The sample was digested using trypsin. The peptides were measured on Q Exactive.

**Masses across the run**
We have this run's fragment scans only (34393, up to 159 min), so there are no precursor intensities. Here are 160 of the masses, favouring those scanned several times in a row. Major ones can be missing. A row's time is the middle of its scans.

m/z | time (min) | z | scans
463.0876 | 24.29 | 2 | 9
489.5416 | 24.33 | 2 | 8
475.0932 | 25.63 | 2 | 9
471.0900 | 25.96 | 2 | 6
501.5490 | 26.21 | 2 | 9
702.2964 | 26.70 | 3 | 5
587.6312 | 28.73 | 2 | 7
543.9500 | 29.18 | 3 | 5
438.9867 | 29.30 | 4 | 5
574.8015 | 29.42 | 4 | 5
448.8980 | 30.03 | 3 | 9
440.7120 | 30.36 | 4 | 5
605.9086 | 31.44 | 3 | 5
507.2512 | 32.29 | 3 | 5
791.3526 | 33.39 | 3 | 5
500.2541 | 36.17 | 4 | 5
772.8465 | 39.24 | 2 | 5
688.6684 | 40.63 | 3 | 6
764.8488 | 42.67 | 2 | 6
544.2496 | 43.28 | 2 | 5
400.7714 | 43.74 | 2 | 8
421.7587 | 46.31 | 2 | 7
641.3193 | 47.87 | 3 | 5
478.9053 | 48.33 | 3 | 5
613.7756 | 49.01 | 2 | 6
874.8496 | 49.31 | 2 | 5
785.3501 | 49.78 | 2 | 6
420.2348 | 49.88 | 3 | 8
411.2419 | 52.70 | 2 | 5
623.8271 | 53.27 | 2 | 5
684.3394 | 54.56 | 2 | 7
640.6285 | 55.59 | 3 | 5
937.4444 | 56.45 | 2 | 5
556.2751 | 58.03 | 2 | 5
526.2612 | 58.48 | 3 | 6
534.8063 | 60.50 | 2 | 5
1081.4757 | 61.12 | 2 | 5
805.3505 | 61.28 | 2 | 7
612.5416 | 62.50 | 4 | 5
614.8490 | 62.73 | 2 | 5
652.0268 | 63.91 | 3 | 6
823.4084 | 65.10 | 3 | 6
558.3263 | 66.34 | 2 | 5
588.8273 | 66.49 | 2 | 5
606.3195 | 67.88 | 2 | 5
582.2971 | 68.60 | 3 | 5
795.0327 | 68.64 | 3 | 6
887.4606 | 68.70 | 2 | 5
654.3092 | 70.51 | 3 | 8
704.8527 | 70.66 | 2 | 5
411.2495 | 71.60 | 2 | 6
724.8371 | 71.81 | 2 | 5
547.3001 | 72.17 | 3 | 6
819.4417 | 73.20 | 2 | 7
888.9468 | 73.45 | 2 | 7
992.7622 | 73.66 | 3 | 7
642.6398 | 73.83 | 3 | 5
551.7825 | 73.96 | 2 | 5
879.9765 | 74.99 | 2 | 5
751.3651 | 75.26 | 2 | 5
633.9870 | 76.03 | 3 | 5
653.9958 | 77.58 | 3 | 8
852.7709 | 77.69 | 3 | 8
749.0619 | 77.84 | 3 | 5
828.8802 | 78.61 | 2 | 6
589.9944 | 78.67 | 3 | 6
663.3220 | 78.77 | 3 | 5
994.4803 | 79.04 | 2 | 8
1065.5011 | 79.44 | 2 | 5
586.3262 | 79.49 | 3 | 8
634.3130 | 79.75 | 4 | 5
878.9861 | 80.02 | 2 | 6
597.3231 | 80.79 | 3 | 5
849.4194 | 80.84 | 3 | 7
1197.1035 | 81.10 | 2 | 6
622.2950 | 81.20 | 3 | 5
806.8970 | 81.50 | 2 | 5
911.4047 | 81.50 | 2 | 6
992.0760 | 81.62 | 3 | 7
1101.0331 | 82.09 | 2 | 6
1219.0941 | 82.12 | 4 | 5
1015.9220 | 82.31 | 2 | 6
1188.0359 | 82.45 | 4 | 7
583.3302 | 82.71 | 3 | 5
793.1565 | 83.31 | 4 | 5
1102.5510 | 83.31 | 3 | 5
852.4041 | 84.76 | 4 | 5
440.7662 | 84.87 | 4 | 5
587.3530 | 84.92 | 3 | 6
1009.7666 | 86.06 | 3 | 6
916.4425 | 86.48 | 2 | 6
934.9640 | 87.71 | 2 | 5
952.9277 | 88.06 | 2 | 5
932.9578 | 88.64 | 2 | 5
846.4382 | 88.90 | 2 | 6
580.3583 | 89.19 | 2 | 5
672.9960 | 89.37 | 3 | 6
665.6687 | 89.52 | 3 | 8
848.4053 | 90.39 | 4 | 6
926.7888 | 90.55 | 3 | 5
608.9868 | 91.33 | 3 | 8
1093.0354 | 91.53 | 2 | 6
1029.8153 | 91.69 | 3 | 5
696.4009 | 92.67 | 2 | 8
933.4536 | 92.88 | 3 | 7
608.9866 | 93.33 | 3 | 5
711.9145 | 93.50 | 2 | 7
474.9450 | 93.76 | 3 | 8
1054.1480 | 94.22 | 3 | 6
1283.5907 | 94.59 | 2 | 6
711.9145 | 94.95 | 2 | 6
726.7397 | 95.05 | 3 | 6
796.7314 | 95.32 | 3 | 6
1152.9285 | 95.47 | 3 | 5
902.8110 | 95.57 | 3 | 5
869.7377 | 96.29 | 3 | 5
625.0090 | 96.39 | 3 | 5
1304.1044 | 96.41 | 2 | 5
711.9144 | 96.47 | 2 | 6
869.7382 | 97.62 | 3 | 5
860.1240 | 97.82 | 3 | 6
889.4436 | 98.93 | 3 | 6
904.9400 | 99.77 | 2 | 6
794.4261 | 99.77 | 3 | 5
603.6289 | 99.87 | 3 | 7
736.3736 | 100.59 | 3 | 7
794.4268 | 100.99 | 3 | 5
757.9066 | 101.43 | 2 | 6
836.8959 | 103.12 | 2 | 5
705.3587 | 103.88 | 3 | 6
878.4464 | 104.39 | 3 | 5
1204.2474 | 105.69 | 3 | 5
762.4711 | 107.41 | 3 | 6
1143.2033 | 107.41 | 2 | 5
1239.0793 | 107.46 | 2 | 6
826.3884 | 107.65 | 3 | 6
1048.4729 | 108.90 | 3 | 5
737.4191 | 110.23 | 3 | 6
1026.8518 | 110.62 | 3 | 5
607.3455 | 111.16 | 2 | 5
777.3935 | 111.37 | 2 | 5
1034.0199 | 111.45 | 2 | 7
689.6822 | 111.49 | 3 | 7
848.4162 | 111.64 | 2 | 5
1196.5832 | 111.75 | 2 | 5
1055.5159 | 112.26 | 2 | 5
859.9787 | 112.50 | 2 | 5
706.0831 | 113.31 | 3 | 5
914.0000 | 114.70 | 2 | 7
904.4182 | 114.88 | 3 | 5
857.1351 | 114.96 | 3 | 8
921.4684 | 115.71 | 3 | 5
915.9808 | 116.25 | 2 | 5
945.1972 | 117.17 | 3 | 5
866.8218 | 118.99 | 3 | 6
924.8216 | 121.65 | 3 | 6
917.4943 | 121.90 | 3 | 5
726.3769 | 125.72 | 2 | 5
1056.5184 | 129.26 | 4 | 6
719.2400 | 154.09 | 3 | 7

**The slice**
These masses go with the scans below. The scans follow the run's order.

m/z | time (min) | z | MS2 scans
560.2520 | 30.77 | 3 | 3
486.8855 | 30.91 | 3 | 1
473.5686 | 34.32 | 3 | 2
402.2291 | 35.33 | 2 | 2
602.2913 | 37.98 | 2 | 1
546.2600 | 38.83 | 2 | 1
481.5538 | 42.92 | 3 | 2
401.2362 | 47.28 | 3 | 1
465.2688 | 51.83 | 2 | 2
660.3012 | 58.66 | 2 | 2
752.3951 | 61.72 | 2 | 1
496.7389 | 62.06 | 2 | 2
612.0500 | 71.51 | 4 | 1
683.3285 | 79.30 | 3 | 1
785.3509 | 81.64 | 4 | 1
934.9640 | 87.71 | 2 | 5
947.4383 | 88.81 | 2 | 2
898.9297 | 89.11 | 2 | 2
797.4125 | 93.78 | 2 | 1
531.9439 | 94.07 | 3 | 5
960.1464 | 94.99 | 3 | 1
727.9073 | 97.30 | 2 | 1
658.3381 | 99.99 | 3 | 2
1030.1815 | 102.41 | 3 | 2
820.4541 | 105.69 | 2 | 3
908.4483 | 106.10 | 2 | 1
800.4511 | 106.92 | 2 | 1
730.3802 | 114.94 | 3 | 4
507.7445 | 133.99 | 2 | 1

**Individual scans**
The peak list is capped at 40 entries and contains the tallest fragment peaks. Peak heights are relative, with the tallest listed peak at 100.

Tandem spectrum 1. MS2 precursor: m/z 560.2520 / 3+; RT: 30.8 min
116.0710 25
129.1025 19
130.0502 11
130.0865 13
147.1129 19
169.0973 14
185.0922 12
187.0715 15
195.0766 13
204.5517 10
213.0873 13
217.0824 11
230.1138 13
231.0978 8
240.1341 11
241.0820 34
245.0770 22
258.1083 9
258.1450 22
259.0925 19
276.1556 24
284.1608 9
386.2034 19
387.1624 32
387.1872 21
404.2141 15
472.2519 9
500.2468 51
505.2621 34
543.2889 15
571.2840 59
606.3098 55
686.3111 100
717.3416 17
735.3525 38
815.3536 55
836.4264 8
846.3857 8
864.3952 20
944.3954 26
Proposed sequence: DRDIADEEETTQEK
Posterior probability: 99%
Alternatives: -
Labelled peaks:
686.3111 → b6
571.2840 → b5
606.3098 → y5
815.3536 → b7
500.2468 → b4
735.3525 → y6
505.2621 → y4
241.0820 → internal-EE-H2O
387.1624 → b3
944.3954 → b8
276.1556 → y2
245.0770 → internal-DE
258.1450 → y2-H2O
387.1872 → y3-NH3
864.3952 → y7
129.1025 → y1-H2O
386.2034 → y3-H2O
259.0925 → internal-EE
147.1129 → y1
717.3416 → y6-H2O
187.0715 → internal-AD
404.2141 → y3
543.2889 → a5
130.0865 → y1-NH3
213.0873 → internal-ET-H2O
230.1138 → internal-TQ
217.0824 → internal-DE-CO
258.1083 → internal-QE
472.2519 → a4
846.3857 → y7-H2O
231.0978 → internal-ET

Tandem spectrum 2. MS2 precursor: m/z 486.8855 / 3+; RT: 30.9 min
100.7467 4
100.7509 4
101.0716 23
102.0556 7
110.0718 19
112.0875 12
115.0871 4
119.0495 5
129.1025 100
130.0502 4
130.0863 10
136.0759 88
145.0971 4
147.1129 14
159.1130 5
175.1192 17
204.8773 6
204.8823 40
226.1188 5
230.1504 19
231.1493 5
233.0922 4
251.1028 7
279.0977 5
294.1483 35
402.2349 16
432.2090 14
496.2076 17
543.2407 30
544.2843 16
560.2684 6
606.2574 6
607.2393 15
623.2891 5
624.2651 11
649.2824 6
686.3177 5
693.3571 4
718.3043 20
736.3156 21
Proposed sequence: KFDEESVQSDM[Oxidation]K
Posterior probability: 99%
Alternatives: -
Labelled peaks:
129.1025 → y1-H2O
294.1483 → y2
101.0716 → immonium Q
736.3156 → b6
718.3043 → b6-H2O
230.1504 → y2-CH4SO
496.2076 → y4
607.2393 → y5-NH3
147.1129 → y1
432.2090 → y4-CH4SO
624.2651 → y5
130.0863 → y1-NH3
102.0556 → immonium E
560.2684 → y5-CH4SO
649.2824 → b5
606.2574 → y5-H2O

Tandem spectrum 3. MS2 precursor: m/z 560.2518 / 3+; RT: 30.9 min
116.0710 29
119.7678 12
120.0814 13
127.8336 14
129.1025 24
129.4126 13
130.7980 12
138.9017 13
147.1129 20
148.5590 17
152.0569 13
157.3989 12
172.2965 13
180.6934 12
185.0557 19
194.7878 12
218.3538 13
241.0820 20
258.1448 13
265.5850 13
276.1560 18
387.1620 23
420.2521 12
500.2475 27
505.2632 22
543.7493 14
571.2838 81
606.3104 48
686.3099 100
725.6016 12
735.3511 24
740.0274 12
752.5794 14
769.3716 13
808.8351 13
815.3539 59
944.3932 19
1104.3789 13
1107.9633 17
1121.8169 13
The same precursor as scan 1 and at about the same time. Shared peaks include scan 1's b6, b7, b8, y1, y2, y4, y5 and y6.
Proposed sequence: DRDIADEEETTQEK
Posterior probability: 99%
Alternatives: -
Labelled peaks:
686.3099 → b6
571.2838 → b5
815.3539 → b7
606.3104 → y5
500.2475 → b4
129.1025 → y1-H2O
735.3511 → y6
387.1620 → b3
505.2632 → y4
147.1129 → y1
944.3932 → b8
276.1560 → y2
258.1448 → y2-H2O

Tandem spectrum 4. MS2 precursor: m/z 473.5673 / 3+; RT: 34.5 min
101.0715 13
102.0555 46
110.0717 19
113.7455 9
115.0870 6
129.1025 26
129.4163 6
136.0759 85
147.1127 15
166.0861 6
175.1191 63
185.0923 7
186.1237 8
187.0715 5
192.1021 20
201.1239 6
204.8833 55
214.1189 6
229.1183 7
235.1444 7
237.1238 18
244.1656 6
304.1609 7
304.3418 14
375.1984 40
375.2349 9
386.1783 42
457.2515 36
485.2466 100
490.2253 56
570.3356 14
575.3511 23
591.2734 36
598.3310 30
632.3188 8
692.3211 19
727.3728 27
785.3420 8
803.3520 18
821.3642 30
Proposed sequence: DRNVIETTDAER
Posterior probability: 99%
Alternatives: -
Labelled peaks:
485.2466 → b4
175.1191 → y1
490.2253 → y4
102.0555 → immonium E
386.1783 → b3
375.1984 → y3
591.2734 → y5
457.2515 → a4
598.3310 → b5
821.3642 → y7
727.3728 → b6
692.3211 → y6
803.3520 → y7-H2O
570.3356 → a5
186.1237 → internal-NV-CO
304.1609 → y2
214.1189 → internal-NV
187.0715 → internal-DA

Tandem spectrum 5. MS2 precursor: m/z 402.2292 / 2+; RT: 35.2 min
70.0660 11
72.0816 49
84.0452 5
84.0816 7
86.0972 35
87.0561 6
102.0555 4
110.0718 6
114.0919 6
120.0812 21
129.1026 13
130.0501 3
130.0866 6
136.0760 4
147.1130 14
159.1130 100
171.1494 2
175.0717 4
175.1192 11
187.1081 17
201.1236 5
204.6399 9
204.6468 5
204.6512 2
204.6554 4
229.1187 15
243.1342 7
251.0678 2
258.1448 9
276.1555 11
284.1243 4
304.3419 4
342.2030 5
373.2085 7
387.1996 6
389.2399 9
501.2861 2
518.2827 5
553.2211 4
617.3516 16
Proposed sequence: SVVEIEK
Posterior probability: 90%
Alternatives: -
Labelled peaks:
159.1130 → a2
72.0816 → immonium V
86.0972 → immonium L/I
187.1081 → b2
617.3516 → y5
229.1187 → internal-VE
147.1130 → y1
129.1026 → y1-H2O
276.1555 → y2
258.1448 → y2-H2O
389.2399 → y3
84.0816 → immonium K-NH3
243.1342 → internal-EI
130.0866 → y1-NH3
201.1236 → internal-VE-CO
518.2827 → y4
84.0452 → immonium E-H2O
342.2030 → internal-VEI
102.0555 → immonium E

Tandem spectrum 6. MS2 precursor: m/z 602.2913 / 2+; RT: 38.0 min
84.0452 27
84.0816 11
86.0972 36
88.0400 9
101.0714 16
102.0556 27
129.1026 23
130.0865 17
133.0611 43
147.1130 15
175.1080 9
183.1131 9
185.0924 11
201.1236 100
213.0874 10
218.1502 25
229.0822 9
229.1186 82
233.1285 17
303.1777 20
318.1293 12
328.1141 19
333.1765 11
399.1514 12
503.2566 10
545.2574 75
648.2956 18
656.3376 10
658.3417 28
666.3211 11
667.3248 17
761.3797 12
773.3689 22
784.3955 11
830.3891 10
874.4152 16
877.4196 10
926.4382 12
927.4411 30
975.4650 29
Proposed sequence: VETTDLPDDAK
Posterior probability: 99%
Alternatives: -
Labelled peaks:
201.1236 → a2
229.1186 → b2
545.2574 → y5
86.0972 → immonium L/I
975.4650 → y9
658.3417 → y6
84.0452 → immonium E-H2O
102.0556 → immonium E
218.1502 → y2
129.1026 → y1-H2O
773.3689 → y7
328.1141 → internal-PDD
130.0865 → y1-NH3
874.4152 → y8
147.1130 → y1
399.1514 → internal-PDDA
318.1293 → internal-TTD
84.0816 → immonium K-NH3
185.0924 → internal-PD-CO
333.1765 → y3
213.0874 → internal-PD
88.0400 → immonium D

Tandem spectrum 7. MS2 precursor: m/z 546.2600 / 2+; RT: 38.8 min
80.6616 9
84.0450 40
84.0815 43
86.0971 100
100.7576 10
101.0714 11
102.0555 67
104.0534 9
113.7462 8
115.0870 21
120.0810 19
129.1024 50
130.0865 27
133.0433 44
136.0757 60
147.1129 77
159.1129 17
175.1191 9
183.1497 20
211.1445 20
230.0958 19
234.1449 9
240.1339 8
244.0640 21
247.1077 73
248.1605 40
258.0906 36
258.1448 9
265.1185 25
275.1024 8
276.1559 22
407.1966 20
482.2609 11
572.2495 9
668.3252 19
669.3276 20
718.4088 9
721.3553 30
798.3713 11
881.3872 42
Proposed sequence: unassigned

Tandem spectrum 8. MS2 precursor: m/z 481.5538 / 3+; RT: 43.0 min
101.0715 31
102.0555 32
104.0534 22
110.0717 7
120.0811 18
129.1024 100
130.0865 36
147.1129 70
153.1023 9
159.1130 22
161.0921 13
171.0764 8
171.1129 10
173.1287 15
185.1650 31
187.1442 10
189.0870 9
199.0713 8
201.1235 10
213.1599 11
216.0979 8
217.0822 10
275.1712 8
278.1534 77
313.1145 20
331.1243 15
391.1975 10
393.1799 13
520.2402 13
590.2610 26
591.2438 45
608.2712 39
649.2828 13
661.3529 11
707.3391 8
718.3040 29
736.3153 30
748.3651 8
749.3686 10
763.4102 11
Compared with scan 2, the neutral mass is about 16.00 Da lighter. The peaks in common include that scan's b5, b6 and y1. Moved by the same mass: scan 2's y2 to 278.1534, y5 to 608.2712.
Proposed sequence: KFDEESVQSDMK
Posterior probability: 99%
Alternatives: -
Labelled peaks:
129.1024 → y1-H2O
278.1534 → y2
147.1129 → y1
591.2438 → y5-NH3
608.2712 → y5
130.0865 → y1-NH3
102.0555 → immonium E
101.0715 → immonium Q
736.3153 → b6
718.3040 → b6-H2O
590.2610 → y5-H2O
104.0534 → immonium M
313.1145 → internal-QSD-H2O
120.0811 → immonium F
331.1243 → internal-QSD
520.2402 → b4
649.2828 → b5
393.1799 → y3
391.1975 → b3
217.0822 → internal-ES
189.0870 → internal-ES-CO
707.3391 → y6
216.0979 → internal-QS
199.0713 → internal-ES-H2O

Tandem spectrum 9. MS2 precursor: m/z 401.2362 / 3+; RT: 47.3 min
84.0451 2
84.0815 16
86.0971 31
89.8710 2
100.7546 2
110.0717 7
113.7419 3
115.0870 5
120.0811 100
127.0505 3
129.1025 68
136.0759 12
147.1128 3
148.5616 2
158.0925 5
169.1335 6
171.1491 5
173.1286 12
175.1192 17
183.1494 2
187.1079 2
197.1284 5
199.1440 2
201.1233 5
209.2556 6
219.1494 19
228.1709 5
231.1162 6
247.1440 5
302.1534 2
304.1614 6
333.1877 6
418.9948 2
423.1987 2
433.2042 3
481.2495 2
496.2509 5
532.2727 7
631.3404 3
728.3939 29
Proposed sequence: FVVKPVVEER
Posterior probability: 99%
Alternatives: -
Labelled peaks:
120.0811 → immonium F
728.3939 → y6
219.1494 → a2
175.1192 → y1
84.0815 → immonium K-NH3
532.2727 → y4
169.1335 → internal-PV-CO
304.1614 → y2
171.1491 → internal-VV-CO
228.1709 → internal-VK
247.1440 → b2
197.1284 → internal-PV
158.0925 → y1-NH3
631.3404 → y5
433.2042 → y3
84.0451 → immonium E-H2O
199.1440 → internal-VV

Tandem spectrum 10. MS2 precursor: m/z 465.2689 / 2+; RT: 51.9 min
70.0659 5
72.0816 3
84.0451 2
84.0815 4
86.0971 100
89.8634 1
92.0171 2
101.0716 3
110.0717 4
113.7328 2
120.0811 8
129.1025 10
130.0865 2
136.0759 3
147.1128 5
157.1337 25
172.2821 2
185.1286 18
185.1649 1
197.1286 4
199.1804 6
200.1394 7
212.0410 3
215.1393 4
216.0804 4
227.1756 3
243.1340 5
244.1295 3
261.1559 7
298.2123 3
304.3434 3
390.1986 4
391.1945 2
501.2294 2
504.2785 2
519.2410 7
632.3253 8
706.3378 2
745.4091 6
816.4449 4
Proposed sequence: LALLEENK
Posterior probability: 99%
Alternatives: -
Labelled peaks:
86.0971 → immonium L/I
157.1337 → a2
185.1286 → b2
129.1025 → y1-H2O
632.3253 → y5
261.1559 → y2
519.2410 → y4
745.4091 → y6
199.1804 → internal-LL-CO
147.1128 → y1
243.1340 → internal-LE
215.1393 → internal-LE-CO
390.1986 → y3
84.0815 → immonium K-NH3
816.4449 → y7
227.1756 → internal-LL
298.2123 → b3
244.1295 → y2-NH3
130.0865 → y1-NH3
501.2294 → y4-H2O
84.0451 → immonium E-H2O

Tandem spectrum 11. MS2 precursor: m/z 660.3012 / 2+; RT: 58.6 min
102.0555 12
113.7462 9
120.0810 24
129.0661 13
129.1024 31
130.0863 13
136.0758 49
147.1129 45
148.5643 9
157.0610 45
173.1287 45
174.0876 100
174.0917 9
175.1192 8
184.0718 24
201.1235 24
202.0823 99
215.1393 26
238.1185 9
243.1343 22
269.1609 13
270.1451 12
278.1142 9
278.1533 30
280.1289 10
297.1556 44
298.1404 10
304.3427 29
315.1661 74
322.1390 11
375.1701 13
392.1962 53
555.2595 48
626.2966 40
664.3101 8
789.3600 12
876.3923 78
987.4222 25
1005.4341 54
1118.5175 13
Proposed sequence: NSLESYAYNMK
Posterior probability: 99%
Alternatives: -
Labelled peaks:
174.0876 → a2
202.0823 → b2
876.3923 → y7
315.1661 → b3
1005.4341 → y8
392.1962 → y3
136.0758 → immonium Y
555.2595 → y4
173.1287 → internal-SL-CO
147.1129 → y1
297.1556 → b3-H2O
626.2966 → y5
129.1024 → y1-H2O
278.1533 → y2
215.1393 → internal-LE-CO
987.4222 → y8-H2O
184.0718 → b2-H2O
201.1235 → internal-SL
243.1343 → internal-LE
1118.5175 → y9
375.1701 → y3-NH3
130.0863 → y1-NH3
789.3600 → y6
102.0555 → immonium E
322.1390 → internal-SYA
298.1404 → b3-NH3
278.1142 → internal-YN

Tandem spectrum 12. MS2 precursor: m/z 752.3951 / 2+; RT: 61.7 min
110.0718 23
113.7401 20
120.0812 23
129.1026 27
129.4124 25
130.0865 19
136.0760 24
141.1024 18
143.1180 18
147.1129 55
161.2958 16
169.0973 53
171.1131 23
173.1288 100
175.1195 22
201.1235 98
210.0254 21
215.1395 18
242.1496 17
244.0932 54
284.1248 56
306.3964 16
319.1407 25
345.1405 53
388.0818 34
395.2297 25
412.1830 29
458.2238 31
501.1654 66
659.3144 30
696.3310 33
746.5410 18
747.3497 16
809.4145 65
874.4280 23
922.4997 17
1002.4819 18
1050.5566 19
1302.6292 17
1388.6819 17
Proposed sequence: none found

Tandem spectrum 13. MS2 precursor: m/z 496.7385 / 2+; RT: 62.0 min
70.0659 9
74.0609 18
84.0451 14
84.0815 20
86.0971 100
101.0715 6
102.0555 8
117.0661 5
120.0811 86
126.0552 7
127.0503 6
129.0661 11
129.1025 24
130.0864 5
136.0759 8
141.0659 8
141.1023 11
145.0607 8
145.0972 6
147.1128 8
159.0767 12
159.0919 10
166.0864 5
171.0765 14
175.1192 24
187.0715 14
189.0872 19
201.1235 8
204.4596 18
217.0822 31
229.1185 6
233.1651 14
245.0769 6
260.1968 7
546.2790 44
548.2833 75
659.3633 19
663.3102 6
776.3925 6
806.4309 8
Proposed sequence: TDLDPFER
Posterior probability: 98%
Alternatives: -
Labelled peaks:
86.0971 → immonium L/I
120.0811 → immonium F
548.2833 → y4
217.0822 → b2
175.1192 → y1
189.0872 → a2
74.0609 → a1
84.0451 → immonium E-H2O
70.0659 → immonium P
201.1235 → internal-DL-CO
102.0555 → immonium E
776.3925 → y6
229.1185 → internal-DL
663.3102 → y5

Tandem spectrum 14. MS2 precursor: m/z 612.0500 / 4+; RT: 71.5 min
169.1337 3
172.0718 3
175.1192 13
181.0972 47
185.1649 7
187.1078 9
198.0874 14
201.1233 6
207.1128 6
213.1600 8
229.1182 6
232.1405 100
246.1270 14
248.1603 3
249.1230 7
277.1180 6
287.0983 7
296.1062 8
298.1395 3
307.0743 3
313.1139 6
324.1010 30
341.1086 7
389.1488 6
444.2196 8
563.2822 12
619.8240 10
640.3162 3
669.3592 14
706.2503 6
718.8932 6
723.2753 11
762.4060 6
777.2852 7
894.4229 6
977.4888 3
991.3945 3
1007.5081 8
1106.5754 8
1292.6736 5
Proposed sequence: YC[Carbamidomethyl]LDNGAQSVVLMSHLGRPDGR
Posterior probability: 90%
Alternatives: -
Labelled peaks:
232.1405 → y2
324.1010 → b2
669.3592 → y12++
175.1192 → y1
563.2822 → y10++
723.2753 → b6
619.8240 → y11++
187.1078 → internal-SV
444.2196 → y4
296.1062 → a2
213.1600 → internal-VL
777.2852 → b7-NH3
287.0983 → internal-DNG
185.1649 → internal-VL-CO
706.2503 → b6-NH3
229.1182 → internal-LD
762.4060 → y14++
718.8932 → y13++
201.1233 → internal-LD-CO
389.1488 → internal-C[Carbamidomethyl]LD
172.0718 → internal-NG
977.4888 → y9-NH3
991.3945 → b9-H2O
640.3162 → y6-NH3

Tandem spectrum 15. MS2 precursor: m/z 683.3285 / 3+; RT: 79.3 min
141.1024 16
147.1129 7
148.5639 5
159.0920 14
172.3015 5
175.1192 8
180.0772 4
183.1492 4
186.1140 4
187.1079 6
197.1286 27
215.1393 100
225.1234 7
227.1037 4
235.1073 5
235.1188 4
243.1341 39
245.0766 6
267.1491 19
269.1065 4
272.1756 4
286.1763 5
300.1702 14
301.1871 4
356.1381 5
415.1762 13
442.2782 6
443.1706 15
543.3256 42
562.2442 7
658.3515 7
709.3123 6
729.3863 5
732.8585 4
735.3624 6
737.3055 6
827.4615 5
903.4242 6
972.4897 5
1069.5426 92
Proposed sequence: EIFFSSMHPGWADTPAVR
Posterior probability: 90%
Alternatives: -
Labelled peaks:
215.1393 → a2
1069.5426 → y10
543.3256 → y5
243.1341 → b2
443.1706 → internal-SSMH
159.0920 → immonium W
175.1192 → y1
225.1234 → b2-H2O
658.3515 → y6
442.2782 → y4
903.4242 → y16++
729.3863 → y7
972.4897 → y9
356.1381 → internal-SMH
235.1073 → internal-FS
235.1188 → internal-HP
269.1065 → internal-MH

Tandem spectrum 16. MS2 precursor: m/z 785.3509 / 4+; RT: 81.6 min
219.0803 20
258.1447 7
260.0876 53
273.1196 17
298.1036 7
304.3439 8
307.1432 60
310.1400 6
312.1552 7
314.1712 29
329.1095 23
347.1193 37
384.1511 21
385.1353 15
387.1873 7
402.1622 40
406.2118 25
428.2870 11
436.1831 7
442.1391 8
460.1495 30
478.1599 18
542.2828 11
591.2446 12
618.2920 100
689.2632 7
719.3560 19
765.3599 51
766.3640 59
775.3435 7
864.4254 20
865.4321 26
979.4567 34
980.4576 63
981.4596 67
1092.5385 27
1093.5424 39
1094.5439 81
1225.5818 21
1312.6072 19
Proposed sequence: none found
A peptide near this m/z would explain some peaks: SGDSMLDVFPDVC[Carbamidomethyl]K (2+, m/z 785.35): b3 260.0876, y2 307.1432, b4 347.1193, y3 406.2118, b5 478.1599, b6 591.2446, y5 618.2920, y6 765.3599, y7 864.4254, y8 979.4567, y9 1092.5385

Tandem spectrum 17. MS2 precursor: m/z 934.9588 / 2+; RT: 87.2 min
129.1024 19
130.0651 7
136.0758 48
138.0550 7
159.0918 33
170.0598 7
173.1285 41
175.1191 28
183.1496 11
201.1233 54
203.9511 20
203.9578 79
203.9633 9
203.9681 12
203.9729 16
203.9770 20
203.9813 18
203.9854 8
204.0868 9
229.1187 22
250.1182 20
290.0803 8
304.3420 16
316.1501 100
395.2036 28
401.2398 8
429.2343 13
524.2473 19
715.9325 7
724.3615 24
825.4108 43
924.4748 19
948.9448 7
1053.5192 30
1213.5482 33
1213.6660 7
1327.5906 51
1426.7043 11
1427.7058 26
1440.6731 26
Proposed sequence: SLDLLNC[Carbamidomethyl]EVTSIEGYR
Posterior probability: 99%
Alternatives: -
Labelled peaks:
316.1501 → b3
201.1233 → b2
1327.5906 → y11
136.0758 → immonium Y
825.4108 → y7
173.1285 → a2
1213.5482 → y10
1053.5192 → y9
395.2036 → y3
175.1191 → y1
1440.6731 → y12
724.3615 → y6
229.1187 → internal-LD
924.4748 → y8
524.2473 → y4
429.2343 → b4
290.0803 → internal-C[Carbamidomethyl]E
401.2398 → a4

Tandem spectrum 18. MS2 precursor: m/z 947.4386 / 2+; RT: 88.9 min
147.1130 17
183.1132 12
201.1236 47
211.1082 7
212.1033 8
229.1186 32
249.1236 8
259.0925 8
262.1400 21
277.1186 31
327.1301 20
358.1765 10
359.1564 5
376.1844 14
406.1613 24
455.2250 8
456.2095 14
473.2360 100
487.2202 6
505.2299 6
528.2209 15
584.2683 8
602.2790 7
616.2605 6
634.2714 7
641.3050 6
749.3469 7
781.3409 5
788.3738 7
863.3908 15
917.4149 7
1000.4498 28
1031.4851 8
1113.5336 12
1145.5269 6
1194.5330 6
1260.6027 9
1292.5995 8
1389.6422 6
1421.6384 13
Proposed sequence: unassigned

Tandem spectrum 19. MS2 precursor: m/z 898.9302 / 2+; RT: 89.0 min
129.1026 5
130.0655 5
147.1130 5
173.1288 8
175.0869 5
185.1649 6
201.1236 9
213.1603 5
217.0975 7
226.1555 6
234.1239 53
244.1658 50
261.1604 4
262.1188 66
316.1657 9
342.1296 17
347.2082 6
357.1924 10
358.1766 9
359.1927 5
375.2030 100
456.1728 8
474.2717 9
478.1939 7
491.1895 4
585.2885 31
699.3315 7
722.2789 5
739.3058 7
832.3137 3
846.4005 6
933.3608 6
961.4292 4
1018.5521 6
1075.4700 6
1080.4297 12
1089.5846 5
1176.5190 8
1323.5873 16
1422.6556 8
Proposed sequence: no confident match

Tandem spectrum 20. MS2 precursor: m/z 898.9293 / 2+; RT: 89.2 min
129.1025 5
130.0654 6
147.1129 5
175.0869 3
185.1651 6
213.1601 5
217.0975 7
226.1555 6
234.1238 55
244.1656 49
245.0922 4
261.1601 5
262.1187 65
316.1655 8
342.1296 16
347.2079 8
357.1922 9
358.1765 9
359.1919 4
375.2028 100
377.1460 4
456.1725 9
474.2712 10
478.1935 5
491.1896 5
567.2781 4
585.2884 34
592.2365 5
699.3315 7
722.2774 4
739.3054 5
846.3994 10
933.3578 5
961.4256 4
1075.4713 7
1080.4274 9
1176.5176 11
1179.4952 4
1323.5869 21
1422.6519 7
Proposed sequence: no peptide assigned

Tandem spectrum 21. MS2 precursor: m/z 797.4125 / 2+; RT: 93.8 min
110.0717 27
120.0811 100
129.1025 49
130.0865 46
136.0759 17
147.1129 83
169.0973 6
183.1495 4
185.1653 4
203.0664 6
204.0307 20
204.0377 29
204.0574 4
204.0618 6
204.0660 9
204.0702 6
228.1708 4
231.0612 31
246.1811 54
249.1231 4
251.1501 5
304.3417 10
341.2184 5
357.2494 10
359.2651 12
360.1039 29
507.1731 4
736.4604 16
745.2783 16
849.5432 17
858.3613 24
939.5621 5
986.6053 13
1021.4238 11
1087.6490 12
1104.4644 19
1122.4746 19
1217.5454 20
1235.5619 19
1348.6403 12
Proposed sequence: DDEFTHLYTLIVK
Posterior probability: 99%
Alternatives: -
Labelled peaks:
120.0811 → immonium F
147.1129 → y1
246.1811 → y2
129.1025 → y1-H2O
130.0865 → y1-NH3
231.0612 → b2
360.1039 → b3
110.0717 → immonium H
858.3613 → b7
1217.5454 → b10-H2O
1235.5619 → b10
1104.4644 → b9-H2O
1122.4746 → b9
849.5432 → y7
136.0759 → immonium Y
736.4604 → y6
745.2783 → b6
986.6053 → y8
1087.6490 → y9
1348.6403 → b11
359.2651 → y3
1021.4238 → b8
203.0664 → a2
251.1501 → internal-HL
228.1708 → y2-H2O
249.1231 → internal-FT
507.1731 → b4

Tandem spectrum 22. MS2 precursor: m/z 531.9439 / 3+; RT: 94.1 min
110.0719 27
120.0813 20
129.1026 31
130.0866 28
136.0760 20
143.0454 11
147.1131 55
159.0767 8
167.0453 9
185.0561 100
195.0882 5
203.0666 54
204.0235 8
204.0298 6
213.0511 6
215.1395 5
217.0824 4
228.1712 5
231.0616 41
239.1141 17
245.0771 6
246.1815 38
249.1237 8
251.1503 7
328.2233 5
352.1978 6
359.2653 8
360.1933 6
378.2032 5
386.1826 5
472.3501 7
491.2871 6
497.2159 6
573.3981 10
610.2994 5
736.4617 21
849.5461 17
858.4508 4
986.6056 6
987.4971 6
Same neutral mass as scan 21, at another charge and at about the same time. The peaks in common include that scan's b2, y1, y2, y3, y6, y7 and y8.
Proposed sequence: DDEFTHLYTLIVK
Posterior probability: 99%
Alternatives: -
Labelled peaks:
147.1131 → y1
203.0666 → a2
231.0616 → b2
246.1815 → y2
129.1026 → y1-H2O
130.0866 → y1-NH3
110.0719 → immonium H
736.4617 → y6
136.0760 → immonium Y
120.0813 → immonium F
849.5461 → y7
239.1141 → internal-TH
573.3981 → y5
359.2653 → y3
249.1237 → internal-FT
472.3501 → y4
251.1503 → internal-HL
245.0771 → internal-DE
986.6056 → y8
352.1978 → internal-THL
360.1933 → internal-LYT-H2O
213.0511 → b2-H2O
491.2871 → internal-LYTL
228.1712 → y2-H2O
378.2032 → internal-LYT
328.2233 → internal-TLI
386.1826 → internal-FTH
215.1395 → internal-TL
217.0824 → internal-DE-CO

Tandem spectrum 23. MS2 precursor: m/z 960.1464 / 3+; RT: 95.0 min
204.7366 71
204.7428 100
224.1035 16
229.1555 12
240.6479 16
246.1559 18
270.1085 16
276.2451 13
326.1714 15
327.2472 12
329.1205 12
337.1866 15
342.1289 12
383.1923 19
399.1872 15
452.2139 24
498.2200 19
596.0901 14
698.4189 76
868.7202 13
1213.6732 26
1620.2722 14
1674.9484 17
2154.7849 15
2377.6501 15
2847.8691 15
Proposed sequence: DGPIDLGPC[Carbamidomethyl]TPENWLNIC[Carbamidomethyl]KPIIEAR
Posterior probability: 90%
Alternatives: -
Labelled peaks:
698.4189 → y6
1213.6732 → y10
498.2200 → b5
383.1923 → b4
246.1559 → y2
270.1085 → b3
326.1714 → internal-PID

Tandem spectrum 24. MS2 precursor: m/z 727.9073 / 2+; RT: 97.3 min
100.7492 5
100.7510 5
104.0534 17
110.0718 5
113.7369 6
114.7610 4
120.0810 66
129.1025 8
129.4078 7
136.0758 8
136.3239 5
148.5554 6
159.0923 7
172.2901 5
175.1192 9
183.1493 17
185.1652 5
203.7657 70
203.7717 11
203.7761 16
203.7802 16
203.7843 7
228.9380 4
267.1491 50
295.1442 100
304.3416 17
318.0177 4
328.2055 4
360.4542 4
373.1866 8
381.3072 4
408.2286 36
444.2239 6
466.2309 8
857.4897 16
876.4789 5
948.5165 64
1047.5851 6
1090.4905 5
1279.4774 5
Proposed sequence: unidentified

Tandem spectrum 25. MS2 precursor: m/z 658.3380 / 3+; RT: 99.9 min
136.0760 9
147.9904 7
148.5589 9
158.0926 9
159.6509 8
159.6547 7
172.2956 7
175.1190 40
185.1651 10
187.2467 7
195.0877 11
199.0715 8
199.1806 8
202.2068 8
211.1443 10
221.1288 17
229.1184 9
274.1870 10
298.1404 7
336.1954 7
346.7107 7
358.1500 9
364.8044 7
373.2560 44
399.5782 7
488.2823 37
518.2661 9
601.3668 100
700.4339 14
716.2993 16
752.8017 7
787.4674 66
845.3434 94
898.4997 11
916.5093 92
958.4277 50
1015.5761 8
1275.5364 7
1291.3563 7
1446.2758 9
Proposed sequence: GHYTEGAELVESVLDVVR
Posterior probability: 99%
Alternatives: -
Labelled peaks:
601.3668 → y5
845.3434 → b8
916.5093 → y8
787.4674 → y7
958.4277 → b9
373.2560 → y3
175.1190 → y1
488.2823 → y4
716.2993 → b7
700.4339 → y6
195.0877 → b2
898.4997 → y8-H2O
274.1870 → y2
158.0926 → y1-NH3
358.1500 → b3
136.0760 → immonium Y
229.1184 → internal-VE
1015.5761 → y9

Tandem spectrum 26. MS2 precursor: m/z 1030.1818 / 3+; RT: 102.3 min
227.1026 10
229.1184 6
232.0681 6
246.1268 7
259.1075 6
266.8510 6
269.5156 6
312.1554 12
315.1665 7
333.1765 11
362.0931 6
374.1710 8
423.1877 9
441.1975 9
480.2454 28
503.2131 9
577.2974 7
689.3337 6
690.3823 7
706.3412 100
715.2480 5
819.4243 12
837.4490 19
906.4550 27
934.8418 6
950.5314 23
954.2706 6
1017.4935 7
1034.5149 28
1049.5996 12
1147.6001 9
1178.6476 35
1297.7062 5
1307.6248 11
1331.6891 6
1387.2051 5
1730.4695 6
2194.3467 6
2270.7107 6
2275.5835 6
Proposed sequence: KGYEVLFLVEPVDEYC[Carbamidomethyl]IQSLPEFEGK
Posterior probability: 99%
Alternatives: -
Labelled peaks:
706.3412 → y6
1178.6476 → b10
1034.5149 → y9
480.2454 → y4
906.4550 → y8
950.5314 → b8
837.4490 → b7
312.1554 → internal-PVD
1049.5996 → b9
819.4243 → y7
333.1765 → y3
1307.6248 → y11
227.1026 → internal-EP
441.1975 → internal-EPVD
503.2131 → internal-PEFE
1147.6001 → y10
374.1710 → internal-PEF
577.2974 → b5
1017.4935 → y9-NH3
315.1665 → y3-H2O
690.3823 → b6
229.1184 → internal-EV

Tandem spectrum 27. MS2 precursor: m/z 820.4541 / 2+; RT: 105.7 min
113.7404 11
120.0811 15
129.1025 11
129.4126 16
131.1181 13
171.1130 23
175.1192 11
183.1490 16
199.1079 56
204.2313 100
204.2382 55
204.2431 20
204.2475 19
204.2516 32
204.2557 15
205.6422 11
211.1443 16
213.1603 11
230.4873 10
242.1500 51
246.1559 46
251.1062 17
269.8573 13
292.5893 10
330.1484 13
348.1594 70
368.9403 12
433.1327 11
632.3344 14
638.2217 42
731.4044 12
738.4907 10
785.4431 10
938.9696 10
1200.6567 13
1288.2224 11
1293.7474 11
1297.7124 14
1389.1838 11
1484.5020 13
Proposed sequence: LQTPLNELVSALDAR
Posterior probability: 99%
Alternatives: -
Labelled peaks:
242.1500 → b2
246.1559 → y2
1297.7124 → y12
632.3344 → y6
1200.6567 → y11
731.4044 → y7
175.1192 → y1

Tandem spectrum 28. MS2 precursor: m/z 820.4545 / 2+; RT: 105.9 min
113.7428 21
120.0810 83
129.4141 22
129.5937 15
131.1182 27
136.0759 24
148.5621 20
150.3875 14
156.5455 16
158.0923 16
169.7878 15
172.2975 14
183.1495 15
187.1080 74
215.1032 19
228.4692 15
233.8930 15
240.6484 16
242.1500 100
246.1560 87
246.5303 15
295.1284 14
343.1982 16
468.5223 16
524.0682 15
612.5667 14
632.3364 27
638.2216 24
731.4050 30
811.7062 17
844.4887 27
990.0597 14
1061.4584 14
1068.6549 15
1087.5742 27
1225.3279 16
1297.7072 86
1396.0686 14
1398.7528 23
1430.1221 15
The same precursor as scan 27 and at about the same time. Recurring here: scan 27's b2, y2, y6, y7 and y12.
Proposed sequence: LQTPLNELVSALDAR
Posterior probability: 99%
Alternatives: -
Labelled peaks:
242.1500 → b2
246.1560 → y2
1297.7072 → y12
187.1080 → internal-VS
731.4050 → y7
1087.5742 → y10
632.3364 → y6
844.4887 → y8
1398.7528 → y13
158.0923 → y1-NH3
343.1982 → b3

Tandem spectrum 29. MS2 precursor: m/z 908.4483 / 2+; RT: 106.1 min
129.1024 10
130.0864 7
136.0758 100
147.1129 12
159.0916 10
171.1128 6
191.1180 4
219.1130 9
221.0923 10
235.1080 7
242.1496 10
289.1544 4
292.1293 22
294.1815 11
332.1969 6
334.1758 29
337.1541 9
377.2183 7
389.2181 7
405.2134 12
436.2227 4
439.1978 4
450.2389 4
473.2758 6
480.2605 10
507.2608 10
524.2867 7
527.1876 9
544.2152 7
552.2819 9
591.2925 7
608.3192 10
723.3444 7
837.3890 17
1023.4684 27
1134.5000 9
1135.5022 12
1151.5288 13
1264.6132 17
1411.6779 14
Proposed sequence: LGYAFLQWNDQWFK
Posterior probability: 99%
Alternatives: -
Labelled peaks:
136.0758 → immonium Y
334.1758 → b3
1023.4684 → y7
292.1293 → internal-GYA
837.3890 → y6
1264.6132 → y9
1411.6779 → y10
1151.5288 → y8
147.1129 → y1
1135.5022 → y8-NH3 iso1
405.2134 → b4
294.1815 → y2
480.2605 → y3
159.0916 → immonium W
221.0923 → internal-GY
129.1024 → y1-H2O
242.1496 → internal-LQ
608.3192 → y4
219.1130 → internal-AF
1134.5000 → y8-NH3
552.2819 → b5
723.3444 → y5
524.2867 → a5
591.2925 → y4-NH3
235.1080 → internal-YA
389.2181 → internal-FLQ
130.0864 → y1-NH3
377.2183 → a4
544.2152 → internal-QWND
332.1969 → internal-AFL
171.1128 → b2
191.1180 → internal-AF-CO
439.1978 → internal-GYAF

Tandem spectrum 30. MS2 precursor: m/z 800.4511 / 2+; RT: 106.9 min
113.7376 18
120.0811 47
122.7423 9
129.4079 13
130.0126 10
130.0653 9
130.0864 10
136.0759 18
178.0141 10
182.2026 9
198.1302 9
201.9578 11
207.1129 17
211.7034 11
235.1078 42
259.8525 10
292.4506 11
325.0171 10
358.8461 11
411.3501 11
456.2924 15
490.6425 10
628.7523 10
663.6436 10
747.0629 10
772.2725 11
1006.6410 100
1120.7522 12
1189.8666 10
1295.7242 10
Proposed sequence: SFMDLPIQVLPLAR
Posterior probability: 60%
Alternatives: -
Labelled peaks:
1006.6410 → y9
120.0811 → immonium F
235.1078 → b2
207.1129 → a2
456.2924 → y4

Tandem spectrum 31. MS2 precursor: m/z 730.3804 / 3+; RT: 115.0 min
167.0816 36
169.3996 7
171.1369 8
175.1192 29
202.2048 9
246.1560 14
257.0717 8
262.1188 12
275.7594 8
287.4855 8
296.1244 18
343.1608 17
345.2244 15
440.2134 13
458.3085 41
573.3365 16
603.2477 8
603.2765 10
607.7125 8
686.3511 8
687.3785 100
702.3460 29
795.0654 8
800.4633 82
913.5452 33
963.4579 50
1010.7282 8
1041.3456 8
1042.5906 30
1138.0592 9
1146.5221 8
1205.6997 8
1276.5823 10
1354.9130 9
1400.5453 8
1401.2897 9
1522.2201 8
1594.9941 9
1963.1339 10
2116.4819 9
Proposed sequence: YPDVQVFNPSEILNDLVAR
Posterior probability: 99%
Alternatives: -
Labelled peaks:
687.3785 → y6
800.4633 → y7
963.4579 → b8
458.3085 → y4
913.5452 → y8
1042.5906 → y9
175.1192 → y1
702.3460 → b6
343.1608 → internal-DVQ
573.3365 → y5
345.2244 → y3
246.1560 → y2
440.2134 → internal-PDVQ
262.1188 → internal-FN
1276.5823 → b11
603.2765 → b5
686.3511 → internal-PDVQVF

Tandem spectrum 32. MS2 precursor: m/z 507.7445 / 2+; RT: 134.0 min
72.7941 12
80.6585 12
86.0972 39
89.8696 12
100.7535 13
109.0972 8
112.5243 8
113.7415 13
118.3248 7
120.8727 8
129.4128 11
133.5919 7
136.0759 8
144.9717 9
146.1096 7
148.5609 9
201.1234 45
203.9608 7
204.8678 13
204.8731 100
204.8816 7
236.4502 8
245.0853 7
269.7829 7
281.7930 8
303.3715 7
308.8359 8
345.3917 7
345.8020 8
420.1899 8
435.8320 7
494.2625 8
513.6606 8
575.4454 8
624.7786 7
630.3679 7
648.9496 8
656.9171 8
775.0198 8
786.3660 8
Proposed sequence: no peptide assigned

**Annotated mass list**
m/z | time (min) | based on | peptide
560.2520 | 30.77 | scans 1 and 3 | DRDIADEEETTQEK
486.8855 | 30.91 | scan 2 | KFDEESVQSDM[Oxidation]K
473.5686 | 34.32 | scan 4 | DRNVIETTDAER
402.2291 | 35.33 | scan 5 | SVVEIEK
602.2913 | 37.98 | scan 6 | VETTDLPDDAK
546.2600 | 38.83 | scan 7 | unknown
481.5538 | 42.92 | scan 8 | KFDEESVQSDMK
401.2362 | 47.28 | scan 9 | FVVKPVVEER
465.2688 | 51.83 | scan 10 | LALLEENK
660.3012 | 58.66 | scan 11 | NSLESYAYNMK
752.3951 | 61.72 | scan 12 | unknown
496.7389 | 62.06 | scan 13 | TDLDPFER
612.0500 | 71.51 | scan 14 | YC[Carbamidomethyl]LDNGAQSVVLMSHLGRPDGR
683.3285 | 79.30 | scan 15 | EIFFSSMHPGWADTPAVR
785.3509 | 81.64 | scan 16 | unknown
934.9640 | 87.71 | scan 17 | SLDLLNC[Carbamidomethyl]EVTSIEGYR
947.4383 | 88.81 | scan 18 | unknown
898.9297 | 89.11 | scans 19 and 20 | unknown
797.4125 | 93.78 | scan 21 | DDEFTHLYTLIVK
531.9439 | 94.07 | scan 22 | DDEFTHLYTLIVK
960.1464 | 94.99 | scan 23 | DGPIDLGPC[Carbamidomethyl]TPENWLNIC[Carbamidomethyl]KPIIEAR
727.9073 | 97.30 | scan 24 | unknown
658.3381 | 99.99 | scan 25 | GHYTEGAELVESVLDVVR
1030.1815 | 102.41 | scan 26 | KGYEVLFLVEPVDEYC[Carbamidomethyl]IQSLPEFEGK
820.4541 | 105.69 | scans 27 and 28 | LQTPLNELVSALDAR
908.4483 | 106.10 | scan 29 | LGYAFLQWNDQWFK
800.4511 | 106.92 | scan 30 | SFMDLPIQVLPLAR (uncertain)
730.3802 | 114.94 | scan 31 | YPDVQVFNPSEILNDLVAR
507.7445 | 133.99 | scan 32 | unknown